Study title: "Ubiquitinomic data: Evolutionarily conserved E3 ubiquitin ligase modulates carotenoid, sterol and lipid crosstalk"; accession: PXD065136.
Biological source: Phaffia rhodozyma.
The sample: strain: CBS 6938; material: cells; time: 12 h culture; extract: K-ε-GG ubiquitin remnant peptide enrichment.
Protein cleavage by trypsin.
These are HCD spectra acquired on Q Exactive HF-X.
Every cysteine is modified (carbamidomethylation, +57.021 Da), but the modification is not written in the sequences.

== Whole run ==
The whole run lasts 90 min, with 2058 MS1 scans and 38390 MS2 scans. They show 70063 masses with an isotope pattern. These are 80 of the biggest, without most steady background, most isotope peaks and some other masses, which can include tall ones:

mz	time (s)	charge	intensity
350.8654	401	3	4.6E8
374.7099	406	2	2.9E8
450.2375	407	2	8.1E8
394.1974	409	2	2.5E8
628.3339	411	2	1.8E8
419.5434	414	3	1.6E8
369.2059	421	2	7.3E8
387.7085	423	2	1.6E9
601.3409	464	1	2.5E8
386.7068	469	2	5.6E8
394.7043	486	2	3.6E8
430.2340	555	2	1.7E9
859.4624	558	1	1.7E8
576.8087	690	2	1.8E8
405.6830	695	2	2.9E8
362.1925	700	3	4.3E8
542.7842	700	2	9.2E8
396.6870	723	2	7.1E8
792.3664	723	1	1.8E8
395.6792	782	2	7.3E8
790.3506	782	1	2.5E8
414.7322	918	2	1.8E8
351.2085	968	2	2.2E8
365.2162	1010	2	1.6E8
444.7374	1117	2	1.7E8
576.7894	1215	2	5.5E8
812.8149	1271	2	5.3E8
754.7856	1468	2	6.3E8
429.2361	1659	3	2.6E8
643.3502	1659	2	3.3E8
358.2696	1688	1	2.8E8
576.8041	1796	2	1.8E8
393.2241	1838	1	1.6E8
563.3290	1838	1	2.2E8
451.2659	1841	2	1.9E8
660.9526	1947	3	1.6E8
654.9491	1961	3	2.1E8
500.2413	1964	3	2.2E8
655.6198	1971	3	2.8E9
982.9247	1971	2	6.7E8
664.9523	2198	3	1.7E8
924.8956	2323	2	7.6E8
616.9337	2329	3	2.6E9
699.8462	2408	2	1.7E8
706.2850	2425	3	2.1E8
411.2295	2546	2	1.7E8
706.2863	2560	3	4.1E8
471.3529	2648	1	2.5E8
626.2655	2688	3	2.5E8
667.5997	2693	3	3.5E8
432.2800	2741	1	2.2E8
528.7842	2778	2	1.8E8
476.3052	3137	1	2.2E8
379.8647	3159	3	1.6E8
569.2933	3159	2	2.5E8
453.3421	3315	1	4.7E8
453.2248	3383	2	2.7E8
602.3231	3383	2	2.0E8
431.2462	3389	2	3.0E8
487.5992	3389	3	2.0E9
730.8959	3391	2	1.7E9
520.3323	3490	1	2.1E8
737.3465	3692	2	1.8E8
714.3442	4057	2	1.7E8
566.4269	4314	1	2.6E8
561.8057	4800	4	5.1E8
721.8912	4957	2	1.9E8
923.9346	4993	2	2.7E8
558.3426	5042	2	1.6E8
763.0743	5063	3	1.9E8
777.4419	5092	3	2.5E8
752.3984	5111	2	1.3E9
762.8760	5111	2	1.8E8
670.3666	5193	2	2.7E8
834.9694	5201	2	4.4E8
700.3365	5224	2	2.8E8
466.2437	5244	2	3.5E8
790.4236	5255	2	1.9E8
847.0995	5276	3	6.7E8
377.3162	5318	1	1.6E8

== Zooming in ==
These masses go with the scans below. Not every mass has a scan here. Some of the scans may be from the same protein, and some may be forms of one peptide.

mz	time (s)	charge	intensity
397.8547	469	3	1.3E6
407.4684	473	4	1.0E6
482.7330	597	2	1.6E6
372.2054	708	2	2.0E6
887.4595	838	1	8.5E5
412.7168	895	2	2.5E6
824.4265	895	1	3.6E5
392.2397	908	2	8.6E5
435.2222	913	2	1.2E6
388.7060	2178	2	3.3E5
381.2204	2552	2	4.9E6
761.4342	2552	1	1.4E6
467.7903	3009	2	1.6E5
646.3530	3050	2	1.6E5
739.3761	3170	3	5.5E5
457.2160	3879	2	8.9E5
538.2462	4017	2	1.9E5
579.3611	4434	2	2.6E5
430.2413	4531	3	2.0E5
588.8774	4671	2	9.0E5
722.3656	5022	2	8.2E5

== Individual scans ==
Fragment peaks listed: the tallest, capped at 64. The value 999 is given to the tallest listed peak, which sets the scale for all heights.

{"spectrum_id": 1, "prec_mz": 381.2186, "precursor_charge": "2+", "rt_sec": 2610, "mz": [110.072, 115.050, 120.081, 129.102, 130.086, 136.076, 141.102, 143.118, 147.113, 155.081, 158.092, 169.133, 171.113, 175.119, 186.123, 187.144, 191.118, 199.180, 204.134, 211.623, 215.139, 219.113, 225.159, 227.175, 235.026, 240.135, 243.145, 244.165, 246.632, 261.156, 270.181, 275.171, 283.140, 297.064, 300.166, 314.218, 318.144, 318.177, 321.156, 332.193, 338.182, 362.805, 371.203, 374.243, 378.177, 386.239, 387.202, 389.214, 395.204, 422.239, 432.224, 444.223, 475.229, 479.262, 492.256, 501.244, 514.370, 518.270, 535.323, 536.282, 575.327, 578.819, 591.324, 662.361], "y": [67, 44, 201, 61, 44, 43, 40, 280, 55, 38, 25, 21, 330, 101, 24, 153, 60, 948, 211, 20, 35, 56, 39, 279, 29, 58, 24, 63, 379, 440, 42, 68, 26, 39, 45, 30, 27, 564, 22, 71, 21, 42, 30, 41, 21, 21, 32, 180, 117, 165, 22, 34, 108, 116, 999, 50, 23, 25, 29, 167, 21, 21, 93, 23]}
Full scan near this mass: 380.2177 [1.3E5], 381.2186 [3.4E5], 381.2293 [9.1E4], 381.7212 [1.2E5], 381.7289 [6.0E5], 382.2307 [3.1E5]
What each peak is: immonium Y = 136.076, a2 = 143.118, y1-NH3 = 158.092, b2 = 171.113, y1 = 175.119, y4++ = 246.632, b3 = 270.181, int(PGY) = 318.144, y2-NH3 = 321.156, y2 = 338.182, y3-NH3 = 378.177, y3 = 395.204, y4-NH3 = 475.229, y4 = 492.256, y5 = 591.324
Assignment: GLVPGYR
Est. probability: 99%
Runners-up: n/a
Protein: S-adenosylmethionine decarboxylase (A0A0F7SXR5, Phaffia rhodozyma)

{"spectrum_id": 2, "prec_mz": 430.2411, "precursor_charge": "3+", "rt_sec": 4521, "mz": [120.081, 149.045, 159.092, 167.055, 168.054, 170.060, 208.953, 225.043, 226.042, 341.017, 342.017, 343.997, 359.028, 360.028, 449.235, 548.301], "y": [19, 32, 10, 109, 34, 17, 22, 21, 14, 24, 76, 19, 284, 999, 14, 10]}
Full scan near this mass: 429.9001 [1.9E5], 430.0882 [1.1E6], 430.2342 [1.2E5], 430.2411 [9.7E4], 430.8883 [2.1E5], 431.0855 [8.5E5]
What each peak is: immonium F = 120.081
Assignment: VMNLFLSSHIK
Est. probability: 60%
Runners-up: none of these 40%
Protein: S-adenosylmethionine decarboxylase (A0A0F7SXR5, Phaffia rhodozyma), if the peptide is right

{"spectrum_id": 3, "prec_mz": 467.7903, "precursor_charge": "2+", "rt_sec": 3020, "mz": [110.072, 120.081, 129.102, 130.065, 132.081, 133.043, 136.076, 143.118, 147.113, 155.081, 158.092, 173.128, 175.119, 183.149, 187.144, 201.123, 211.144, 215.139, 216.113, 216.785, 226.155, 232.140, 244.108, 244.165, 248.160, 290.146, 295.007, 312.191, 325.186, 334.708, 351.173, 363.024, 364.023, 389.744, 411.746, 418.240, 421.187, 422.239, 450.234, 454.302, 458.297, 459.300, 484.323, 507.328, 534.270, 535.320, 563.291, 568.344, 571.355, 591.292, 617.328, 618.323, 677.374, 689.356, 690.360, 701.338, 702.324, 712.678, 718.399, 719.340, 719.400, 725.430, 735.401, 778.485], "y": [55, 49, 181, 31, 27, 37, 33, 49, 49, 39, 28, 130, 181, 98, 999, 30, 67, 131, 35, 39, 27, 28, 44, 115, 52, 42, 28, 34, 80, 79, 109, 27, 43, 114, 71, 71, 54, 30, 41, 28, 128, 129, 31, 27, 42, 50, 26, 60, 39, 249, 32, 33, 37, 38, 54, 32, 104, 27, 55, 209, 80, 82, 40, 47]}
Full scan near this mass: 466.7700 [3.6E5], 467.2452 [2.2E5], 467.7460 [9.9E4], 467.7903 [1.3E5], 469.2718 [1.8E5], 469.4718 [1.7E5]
What each peak is: a2 = 129.102, y1 = 147.113, a3 = 226.155, y2 = 244.165, y7++ = 389.744, y4 = 454.302, y5 = 568.344, y7 = 778.485
Assignment: GVPINPIPK
Est. probability: 80%
Runners-up: none of these 20%
Protein: S-adenosylmethionine decarboxylase (A0A0F7SXR5, Phaffia rhodozyma), if the peptide is right

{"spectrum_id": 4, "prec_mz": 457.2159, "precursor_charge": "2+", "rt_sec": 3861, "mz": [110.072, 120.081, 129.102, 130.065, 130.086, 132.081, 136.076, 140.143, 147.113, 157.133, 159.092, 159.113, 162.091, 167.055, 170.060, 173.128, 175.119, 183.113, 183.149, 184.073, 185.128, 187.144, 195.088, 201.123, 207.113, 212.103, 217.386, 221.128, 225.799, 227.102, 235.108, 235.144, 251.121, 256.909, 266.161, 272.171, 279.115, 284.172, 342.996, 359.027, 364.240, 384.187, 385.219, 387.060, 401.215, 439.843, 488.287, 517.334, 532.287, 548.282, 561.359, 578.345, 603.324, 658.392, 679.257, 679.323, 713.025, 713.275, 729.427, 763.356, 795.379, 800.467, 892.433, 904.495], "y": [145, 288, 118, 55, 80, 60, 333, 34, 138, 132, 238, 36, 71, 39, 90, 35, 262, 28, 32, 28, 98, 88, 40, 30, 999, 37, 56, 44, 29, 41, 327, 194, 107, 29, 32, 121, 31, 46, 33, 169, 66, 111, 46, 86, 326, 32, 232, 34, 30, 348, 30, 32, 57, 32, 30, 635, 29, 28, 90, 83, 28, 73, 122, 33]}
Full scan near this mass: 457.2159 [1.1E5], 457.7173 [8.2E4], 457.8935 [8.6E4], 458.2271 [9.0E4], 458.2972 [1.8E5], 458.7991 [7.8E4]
What each peak is: immonium F = 120.081, y1 = 175.119, a2 = 207.113, int(PE) = 227.102, b2 = 235.108, int(FM-CO) = 251.121, int(FM) = 279.115, y3-NH3 = 384.187, y3 = 401.215, y4 = 548.282, y5 = 679.323
Assignment: SFMFPER
Est. probability: 95%
Runners-up: n/a
Protein: S-adenosylmethionine decarboxylase (A0A0F7SXR5, Phaffia rhodozyma)

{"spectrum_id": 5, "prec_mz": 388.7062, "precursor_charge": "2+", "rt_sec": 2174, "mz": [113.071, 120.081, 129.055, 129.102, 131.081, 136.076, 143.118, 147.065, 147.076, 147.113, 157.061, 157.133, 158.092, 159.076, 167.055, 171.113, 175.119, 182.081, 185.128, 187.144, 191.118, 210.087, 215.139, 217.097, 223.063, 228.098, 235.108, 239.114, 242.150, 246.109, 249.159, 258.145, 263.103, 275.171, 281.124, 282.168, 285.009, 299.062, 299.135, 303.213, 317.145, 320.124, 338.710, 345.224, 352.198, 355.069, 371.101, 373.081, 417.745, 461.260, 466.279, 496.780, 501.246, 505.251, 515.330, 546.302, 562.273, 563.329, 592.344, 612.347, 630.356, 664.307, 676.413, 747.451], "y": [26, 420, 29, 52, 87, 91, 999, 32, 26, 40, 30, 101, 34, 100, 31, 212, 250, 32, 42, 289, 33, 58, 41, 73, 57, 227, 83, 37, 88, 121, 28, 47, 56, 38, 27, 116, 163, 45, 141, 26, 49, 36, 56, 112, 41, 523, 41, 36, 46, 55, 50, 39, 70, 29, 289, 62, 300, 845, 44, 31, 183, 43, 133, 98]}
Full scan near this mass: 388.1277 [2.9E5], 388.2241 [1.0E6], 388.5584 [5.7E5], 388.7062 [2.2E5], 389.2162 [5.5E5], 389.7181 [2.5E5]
What each peak is: nothing assigned
Assignment: unknown

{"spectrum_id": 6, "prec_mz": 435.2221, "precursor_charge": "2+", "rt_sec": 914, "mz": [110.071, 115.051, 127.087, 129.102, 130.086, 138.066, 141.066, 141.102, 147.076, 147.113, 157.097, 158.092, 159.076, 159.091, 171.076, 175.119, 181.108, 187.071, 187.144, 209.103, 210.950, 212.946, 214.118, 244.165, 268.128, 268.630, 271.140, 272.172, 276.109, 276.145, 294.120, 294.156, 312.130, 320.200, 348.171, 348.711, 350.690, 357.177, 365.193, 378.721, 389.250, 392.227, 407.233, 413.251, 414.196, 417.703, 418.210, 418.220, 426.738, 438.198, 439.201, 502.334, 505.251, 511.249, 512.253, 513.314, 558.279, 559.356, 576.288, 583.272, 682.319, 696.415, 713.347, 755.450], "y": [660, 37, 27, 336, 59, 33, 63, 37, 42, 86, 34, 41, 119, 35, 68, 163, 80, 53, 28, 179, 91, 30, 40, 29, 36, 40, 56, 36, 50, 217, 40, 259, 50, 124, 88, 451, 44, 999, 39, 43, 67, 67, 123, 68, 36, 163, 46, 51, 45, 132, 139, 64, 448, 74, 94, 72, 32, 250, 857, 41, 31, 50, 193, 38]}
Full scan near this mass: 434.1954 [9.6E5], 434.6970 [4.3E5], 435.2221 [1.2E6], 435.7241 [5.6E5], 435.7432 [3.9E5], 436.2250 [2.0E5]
What each peak is: immonium H = 110.071, a2 = 129.102, int(AS-H2O) = 141.066, b2 = 157.097, y1-NH3 = 158.092, int(AS) = 159.076, immonium W = 159.091, y1 = 175.119, int(HA-CO) = 181.108, int(HA) = 209.103, b3-H2O = 276.145, b3 = 294.156, y6++ = 357.177, b4 = 365.193, y3 = 418.220, y4 = 505.251, y5-H2O = 558.279, y5 = 576.288, y6 = 713.347
Assignment: GVHASGWR
Est. probability: 99%
Runners-up: n/a
Protein: S-adenosylmethionine decarboxylase (A0A0F7SXR5, Phaffia rhodozyma)

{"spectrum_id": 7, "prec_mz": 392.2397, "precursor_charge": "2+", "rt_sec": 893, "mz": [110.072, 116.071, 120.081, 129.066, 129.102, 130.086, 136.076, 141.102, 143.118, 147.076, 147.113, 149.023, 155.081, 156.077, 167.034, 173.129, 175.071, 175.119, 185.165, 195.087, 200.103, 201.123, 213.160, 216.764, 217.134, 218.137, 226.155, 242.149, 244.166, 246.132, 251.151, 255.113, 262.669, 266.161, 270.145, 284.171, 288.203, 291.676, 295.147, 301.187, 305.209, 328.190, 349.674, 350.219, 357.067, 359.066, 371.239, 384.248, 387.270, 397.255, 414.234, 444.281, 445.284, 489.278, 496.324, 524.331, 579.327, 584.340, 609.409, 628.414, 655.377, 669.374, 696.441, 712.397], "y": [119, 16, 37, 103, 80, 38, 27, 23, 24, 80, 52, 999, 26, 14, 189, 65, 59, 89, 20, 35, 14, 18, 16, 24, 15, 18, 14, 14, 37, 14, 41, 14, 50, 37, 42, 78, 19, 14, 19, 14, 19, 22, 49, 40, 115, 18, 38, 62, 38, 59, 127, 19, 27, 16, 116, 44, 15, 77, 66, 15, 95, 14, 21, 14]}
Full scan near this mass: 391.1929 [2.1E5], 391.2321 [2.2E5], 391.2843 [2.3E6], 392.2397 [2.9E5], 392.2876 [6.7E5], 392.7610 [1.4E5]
What each peak is: immonium H = 110.072, y1-H2O = 129.102, y1-NH3 = 130.086, a2 = 147.076, y1 = 147.113, b2 = 175.071, y2-H2O = 266.161, b3-H2O = 270.145, y2 = 284.171, y5++ = 305.209, int(VLH) = 350.219, y3 = 397.255, y4 = 496.324, y5 = 609.409, y6 = 696.441
Assignment: SSIVLHK
Est. probability: 99%
Runners-up: n/a
Protein: S-adenosylmethionine decarboxylase (A0A0F7SXR5, Phaffia rhodozyma)

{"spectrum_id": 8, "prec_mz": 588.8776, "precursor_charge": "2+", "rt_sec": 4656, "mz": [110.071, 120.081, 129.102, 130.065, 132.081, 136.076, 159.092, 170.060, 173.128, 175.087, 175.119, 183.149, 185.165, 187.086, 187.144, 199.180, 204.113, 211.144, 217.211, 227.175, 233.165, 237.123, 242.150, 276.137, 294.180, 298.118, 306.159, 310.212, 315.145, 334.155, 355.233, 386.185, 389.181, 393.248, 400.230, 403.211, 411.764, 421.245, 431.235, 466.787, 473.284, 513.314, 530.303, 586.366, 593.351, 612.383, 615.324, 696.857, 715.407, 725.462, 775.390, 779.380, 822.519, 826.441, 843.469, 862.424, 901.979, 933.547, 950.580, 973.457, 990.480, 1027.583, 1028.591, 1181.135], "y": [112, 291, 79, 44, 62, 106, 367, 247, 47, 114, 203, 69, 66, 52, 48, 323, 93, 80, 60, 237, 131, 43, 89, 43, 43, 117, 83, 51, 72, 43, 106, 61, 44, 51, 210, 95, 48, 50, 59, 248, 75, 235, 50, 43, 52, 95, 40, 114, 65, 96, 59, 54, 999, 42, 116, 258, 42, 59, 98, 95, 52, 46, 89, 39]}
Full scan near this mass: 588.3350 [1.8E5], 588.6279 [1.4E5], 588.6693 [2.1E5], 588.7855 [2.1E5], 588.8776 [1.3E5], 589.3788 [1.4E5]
What each peak is: y1 = 175.119, a2 = 199.180, b2 = 227.175, int(PLV) = 310.212, b3 = 355.233, y4 = 400.230, y8++ = 411.764, y5 = 513.314, y6 = 612.383, y7 = 725.462, y8 = 822.519, y9-NH3 = 933.547, y9 = 950.580
Assignment: ILQPLVLGPAR
Est. probability: 99%
Runners-up: n/a
Protein: von Willebrand factor, type A (A0A0F7SXH3, Phaffia rhodozyma)
Likely co-fragmented peptide: WQSSVWPMR [z=2] - y2 = 306.159, b2 = 315.145, y3 = 403.211, y6 = 775.390, y7 = 862.424, y8 = 990.480

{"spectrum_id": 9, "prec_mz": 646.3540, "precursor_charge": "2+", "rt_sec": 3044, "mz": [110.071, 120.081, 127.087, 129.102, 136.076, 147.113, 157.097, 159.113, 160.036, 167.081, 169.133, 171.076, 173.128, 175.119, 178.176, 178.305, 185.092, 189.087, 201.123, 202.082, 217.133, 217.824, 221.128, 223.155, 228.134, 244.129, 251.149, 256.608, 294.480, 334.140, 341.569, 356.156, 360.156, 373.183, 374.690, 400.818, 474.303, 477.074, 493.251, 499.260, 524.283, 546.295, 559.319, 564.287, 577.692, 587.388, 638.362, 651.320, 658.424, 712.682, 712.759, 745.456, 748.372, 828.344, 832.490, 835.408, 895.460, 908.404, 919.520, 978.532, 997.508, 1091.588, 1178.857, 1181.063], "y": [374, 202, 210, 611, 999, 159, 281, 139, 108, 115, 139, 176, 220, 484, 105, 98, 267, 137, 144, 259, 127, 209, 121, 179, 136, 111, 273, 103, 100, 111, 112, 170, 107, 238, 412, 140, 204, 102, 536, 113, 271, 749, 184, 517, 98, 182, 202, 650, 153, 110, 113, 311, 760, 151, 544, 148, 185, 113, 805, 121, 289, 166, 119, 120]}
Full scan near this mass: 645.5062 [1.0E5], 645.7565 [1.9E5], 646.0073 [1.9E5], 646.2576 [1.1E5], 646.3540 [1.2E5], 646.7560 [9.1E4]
What each peak is: immonium Y = 136.076, a2 = 173.128, y1 = 175.119, b2 = 201.123, y4 = 524.283, y8++ = 546.295, y6 = 895.460, y8 = 1091.588
Assignment: SLPVEK[+114.0429]YVSR
Est. probability: 40%
Runners-up: none of these 60%
Protein: S-adenosylmethionine decarboxylase (A0A0F7SXR5, Phaffia rhodozyma), if the peptide is right

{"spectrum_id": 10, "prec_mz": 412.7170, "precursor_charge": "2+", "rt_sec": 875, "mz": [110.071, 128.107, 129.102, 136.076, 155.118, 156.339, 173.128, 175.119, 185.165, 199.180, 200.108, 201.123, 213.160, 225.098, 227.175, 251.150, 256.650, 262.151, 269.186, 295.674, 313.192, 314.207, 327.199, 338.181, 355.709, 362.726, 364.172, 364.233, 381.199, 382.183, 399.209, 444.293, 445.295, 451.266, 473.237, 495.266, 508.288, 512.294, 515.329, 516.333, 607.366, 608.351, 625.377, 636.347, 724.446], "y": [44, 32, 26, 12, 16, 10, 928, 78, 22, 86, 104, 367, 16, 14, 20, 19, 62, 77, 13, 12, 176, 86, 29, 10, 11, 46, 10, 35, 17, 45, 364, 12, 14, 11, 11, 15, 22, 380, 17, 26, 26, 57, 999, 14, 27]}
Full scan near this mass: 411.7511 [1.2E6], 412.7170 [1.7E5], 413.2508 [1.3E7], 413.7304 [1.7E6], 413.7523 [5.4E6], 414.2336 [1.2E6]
What each peak is: immonium Y = 136.076, y1 = 175.119, y2 = 338.181, y3 = 451.266, y4 = 508.288, y5 = 636.347
Assignment: TSQGIYR
Est. probability: 90%
Runners-up: n/a
Protein: S-adenosylmethionine decarboxylase (A0A0F7SXR5, Phaffia rhodozyma)

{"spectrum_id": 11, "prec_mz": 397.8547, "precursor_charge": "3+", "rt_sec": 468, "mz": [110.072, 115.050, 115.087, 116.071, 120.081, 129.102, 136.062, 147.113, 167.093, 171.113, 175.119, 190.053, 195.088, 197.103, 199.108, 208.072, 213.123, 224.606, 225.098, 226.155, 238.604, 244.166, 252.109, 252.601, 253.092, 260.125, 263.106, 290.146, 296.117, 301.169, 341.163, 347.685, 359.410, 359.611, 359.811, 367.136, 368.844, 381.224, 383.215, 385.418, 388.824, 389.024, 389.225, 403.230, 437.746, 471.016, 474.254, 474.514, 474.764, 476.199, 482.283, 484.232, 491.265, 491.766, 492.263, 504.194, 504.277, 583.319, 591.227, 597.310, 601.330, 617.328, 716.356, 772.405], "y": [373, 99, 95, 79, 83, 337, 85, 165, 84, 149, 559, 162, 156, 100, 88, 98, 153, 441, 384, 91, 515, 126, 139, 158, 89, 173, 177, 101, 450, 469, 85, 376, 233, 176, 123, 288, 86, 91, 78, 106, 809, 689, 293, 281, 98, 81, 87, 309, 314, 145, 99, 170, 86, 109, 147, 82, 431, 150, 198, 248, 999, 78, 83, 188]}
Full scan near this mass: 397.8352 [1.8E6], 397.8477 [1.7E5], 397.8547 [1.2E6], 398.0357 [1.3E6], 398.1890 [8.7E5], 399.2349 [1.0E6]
What each peak is: immonium H = 110.072, y1 = 175.119, a2 = 197.103, b2 = 225.098, b5++ = 238.604, int(HGG) = 252.109, y2 = 290.146, b6++ = 296.117, y5++ = 301.169, int(GGHD) = 367.136, y10+++ = 368.844, y3 = 403.230, b5 = 476.199, y9++ = 484.232, y4 = 504.277, y5-H2O = 583.319, b6 = 591.227, y5 = 601.330, y6 = 716.356
Assignment: SHGGHDPTIDR
Est. probability: 99%
Runners-up: n/a
Protein: S-adenosylmethionine decarboxylase (A0A0F7SXR5, Phaffia rhodozyma)

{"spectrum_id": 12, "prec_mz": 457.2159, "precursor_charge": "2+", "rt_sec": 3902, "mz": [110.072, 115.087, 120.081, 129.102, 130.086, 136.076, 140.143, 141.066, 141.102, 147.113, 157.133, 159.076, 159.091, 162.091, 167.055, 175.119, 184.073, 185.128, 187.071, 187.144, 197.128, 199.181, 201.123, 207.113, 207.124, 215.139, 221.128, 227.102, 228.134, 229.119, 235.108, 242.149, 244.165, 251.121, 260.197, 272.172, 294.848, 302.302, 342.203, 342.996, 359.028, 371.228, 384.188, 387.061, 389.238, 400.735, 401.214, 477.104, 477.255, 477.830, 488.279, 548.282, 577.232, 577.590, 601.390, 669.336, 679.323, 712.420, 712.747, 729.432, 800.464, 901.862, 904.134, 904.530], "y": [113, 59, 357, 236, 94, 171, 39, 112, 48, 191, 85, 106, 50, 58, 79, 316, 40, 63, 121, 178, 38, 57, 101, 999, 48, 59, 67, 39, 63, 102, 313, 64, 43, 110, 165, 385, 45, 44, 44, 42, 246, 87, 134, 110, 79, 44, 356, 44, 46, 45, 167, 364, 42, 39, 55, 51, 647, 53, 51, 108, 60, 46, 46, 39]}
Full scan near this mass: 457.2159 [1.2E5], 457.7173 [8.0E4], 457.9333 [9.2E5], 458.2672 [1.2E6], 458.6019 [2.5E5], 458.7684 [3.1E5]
The same precursor as scan 4. Shared peaks include that scan's b2, y1, y3, y4 and y5.
What each peak is: immonium F = 120.081, y1 = 175.119, a2 = 207.113, int(PE) = 227.102, b2 = 235.108, y3-NH3 = 384.188, y3 = 401.214, y4 = 548.282, y5 = 679.323
Assignment: SFMFPER
Est. probability: 90%
Runners-up: n/a
Protein: S-adenosylmethionine decarboxylase (A0A0F7SXR5, Phaffia rhodozyma)

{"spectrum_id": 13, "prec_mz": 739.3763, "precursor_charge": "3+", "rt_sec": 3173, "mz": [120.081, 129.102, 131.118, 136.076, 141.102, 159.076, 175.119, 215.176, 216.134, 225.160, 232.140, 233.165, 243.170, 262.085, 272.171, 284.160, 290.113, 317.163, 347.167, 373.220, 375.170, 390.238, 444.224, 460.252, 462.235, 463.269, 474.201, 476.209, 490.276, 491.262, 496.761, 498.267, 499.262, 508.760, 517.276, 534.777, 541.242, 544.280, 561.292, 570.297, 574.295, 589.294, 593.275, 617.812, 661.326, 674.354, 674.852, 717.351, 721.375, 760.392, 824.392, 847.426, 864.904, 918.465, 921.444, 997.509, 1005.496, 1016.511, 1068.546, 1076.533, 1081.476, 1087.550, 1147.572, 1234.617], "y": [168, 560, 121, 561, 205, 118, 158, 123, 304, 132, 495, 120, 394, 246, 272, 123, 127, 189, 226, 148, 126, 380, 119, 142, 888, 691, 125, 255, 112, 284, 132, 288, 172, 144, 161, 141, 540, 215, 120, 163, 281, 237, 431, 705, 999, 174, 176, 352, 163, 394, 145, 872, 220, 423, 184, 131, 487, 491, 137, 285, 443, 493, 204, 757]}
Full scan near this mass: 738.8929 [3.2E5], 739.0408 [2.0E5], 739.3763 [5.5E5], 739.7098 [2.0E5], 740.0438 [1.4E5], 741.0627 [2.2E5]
What each peak is: immonium F = 120.081, y1 = 175.119, b2 = 216.134, y3 = 373.220, y4 = 460.252, b10++ = 499.262, b11++ = 534.777, b12-H2O++ = 561.292, b12++ = 570.297, y5 = 574.295, y6 = 661.326, y7 = 760.392, y8 = 847.426, y9 = 918.465, b10 = 997.509, y10 = 1005.496, b11 = 1068.546, y11 = 1076.533, y12 = 1147.572
Assignment: SKPSPPFANAAAASASVSNSPTR isolated at M+1
Est. probability: 99%
Runners-up: n/a
Protein: S-adenosylmethionine decarboxylase (A0A0F7SXR5, Phaffia rhodozyma)

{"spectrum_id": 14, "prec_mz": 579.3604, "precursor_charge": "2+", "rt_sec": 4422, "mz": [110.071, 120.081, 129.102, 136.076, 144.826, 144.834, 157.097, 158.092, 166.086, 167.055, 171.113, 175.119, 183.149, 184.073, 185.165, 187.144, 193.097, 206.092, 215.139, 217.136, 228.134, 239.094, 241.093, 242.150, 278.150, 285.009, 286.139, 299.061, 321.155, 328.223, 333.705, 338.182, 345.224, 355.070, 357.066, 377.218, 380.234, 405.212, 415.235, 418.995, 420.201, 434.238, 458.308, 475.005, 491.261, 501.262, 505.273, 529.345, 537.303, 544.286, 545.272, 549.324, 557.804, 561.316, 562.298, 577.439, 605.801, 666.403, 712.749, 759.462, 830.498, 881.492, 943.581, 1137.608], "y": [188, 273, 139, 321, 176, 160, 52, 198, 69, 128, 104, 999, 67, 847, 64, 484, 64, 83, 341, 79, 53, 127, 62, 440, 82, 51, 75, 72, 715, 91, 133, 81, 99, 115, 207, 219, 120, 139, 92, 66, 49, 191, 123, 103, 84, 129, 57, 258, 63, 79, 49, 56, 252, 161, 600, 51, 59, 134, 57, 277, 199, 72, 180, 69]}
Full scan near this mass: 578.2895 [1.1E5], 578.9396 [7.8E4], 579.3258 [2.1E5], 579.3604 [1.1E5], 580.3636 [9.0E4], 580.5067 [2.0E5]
What each peak is: y1-H2O = 129.102, a2 = 187.144, b2 = 215.139, b3 = 328.223, y7++ = 380.234, y5 = 549.324, y7 = 759.462, y8 = 830.498, y9 = 943.581
Assignment: TLIAPISTTLK
Est. probability: 70%
Runners-up: none of these 30%
Protein: G-patch domain (A0A0F7SF47, Phaffia rhodozyma), if the peptide is right

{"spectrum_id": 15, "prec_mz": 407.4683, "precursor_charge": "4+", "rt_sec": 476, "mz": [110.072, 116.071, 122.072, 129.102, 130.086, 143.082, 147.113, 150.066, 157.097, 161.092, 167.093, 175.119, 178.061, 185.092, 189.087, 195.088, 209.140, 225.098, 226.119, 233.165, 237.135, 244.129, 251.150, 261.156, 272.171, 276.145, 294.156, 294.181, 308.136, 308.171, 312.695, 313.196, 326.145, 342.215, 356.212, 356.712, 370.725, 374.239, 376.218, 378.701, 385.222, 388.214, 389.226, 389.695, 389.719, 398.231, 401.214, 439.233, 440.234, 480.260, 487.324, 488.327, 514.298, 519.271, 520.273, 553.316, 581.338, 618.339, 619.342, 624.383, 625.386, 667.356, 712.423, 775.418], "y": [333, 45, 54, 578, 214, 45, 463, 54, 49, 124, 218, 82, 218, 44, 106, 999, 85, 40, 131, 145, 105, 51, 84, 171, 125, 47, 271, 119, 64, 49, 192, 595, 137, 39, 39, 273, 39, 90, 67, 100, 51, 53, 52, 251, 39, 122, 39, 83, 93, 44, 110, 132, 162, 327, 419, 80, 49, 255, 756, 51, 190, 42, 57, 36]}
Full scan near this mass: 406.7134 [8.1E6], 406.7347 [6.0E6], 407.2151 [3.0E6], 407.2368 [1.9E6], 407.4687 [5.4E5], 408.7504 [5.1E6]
What each peak is: immonium H = 110.072, y1-H2O = 129.102, y1-NH3 = 130.086, y1 = 147.113, a2 = 209.140, b2 = 237.135, b3 = 308.171, y7++ = 388.214, y9++ = 480.260, y7 = 775.418
Assignment: HVAMTKPSPSHVHAK
Est. probability: 90%
Runners-up: n/a
Protein: S-adenosylmethionine decarboxylase (A0A0F7SXR5, Phaffia rhodozyma)

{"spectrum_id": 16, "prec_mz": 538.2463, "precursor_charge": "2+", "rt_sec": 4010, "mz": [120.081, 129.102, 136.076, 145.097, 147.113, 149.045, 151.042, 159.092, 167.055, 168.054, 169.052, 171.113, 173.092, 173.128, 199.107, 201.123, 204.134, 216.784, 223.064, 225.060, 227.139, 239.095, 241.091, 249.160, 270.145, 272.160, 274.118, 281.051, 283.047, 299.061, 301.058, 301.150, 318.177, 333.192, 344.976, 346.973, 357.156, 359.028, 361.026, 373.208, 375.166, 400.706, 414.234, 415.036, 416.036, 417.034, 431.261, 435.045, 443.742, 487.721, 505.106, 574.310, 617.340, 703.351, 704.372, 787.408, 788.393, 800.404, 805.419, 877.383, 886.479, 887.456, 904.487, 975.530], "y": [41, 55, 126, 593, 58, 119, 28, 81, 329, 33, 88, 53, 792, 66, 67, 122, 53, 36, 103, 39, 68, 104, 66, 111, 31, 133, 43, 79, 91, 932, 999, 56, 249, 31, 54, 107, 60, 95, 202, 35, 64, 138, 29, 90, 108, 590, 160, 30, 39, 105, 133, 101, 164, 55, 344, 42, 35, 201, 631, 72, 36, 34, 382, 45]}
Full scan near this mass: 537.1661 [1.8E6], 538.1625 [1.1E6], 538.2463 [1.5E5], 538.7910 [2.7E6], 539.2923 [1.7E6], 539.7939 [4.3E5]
What each peak is: y1-H2O = 129.102, y1 = 147.113, immonium W = 159.092, a2 = 171.113, b2 = 199.107, y2 = 333.192, y8++ = 487.721, y7 = 877.383
Assignment: TPDADGWWK
Est. probability: 90%
Runners-up: n/a
Protein: Metal-dependent hydrolase, composite domain (A0A0F7SNP5, Phaffia rhodozyma)

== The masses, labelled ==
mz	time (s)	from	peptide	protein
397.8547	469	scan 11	SHGGHDPTIDR	S-adenosylmethionine decarboxylase (A0A0F7SXR5)
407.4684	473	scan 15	HVAMTKPSPSHVHAK	S-adenosylmethionine decarboxylase (A0A0F7SXR5)
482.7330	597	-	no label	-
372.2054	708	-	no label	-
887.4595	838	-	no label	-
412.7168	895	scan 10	TSQGIYR	S-adenosylmethionine decarboxylase (A0A0F7SXR5)
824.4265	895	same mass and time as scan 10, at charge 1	TSQGIYR	S-adenosylmethionine decarboxylase (A0A0F7SXR5)
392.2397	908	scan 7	SSIVLHK	S-adenosylmethionine decarboxylase (A0A0F7SXR5)
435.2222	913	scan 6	GVHASGWR	S-adenosylmethionine decarboxylase (A0A0F7SXR5)
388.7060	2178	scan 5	no label	-
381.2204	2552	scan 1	GLVPGYR	S-adenosylmethionine decarboxylase (A0A0F7SXR5)
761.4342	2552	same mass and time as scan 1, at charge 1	GLVPGYR	S-adenosylmethionine decarboxylase (A0A0F7SXR5)
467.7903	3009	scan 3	GVPINPIPK (uncertain)	S-adenosylmethionine decarboxylase (A0A0F7SXR5), if the peptide is right
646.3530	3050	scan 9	SLPVEK[+114.0429]YVSR (only a guess)	S-adenosylmethionine decarboxylase (A0A0F7SXR5), if the peptide is right
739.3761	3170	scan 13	SKPSPPFANAAAASASVSNSPTR isolated at M+1	S-adenosylmethionine decarboxylase (A0A0F7SXR5)
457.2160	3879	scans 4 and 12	SFMFPER	S-adenosylmethionine decarboxylase (A0A0F7SXR5)
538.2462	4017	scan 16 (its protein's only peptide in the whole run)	TPDADGWWK	Metal-dependent hydrolase, composite domain (A0A0F7SNP5) (rests on one peptide)
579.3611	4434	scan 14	TLIAPISTTLK (uncertain)	G-patch domain (A0A0F7SF47), if the peptide is right
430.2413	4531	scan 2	VMNLFLSSHIK (uncertain)	S-adenosylmethionine decarboxylase (A0A0F7SXR5), if the peptide is right
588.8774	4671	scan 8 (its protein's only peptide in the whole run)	ILQPLVLGPAR	von Willebrand factor, type A (A0A0F7SXH3) (rests on one peptide)
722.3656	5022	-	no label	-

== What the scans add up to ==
- Scans 1, 4, 6, 7, 10, 11, 12, 13 and 15: 8 peptides of S-adenosylmethionine decarboxylase (A0A0F7SXR5, Phaffia rhodozyma). These scans cover residues 143-149, 152-159, 481-487, 584-606, 836-850, 1037-1043, 1055-1065 and 1195-1201 of its 1496 residues. Scans 2, 3 and 9 may belong here too.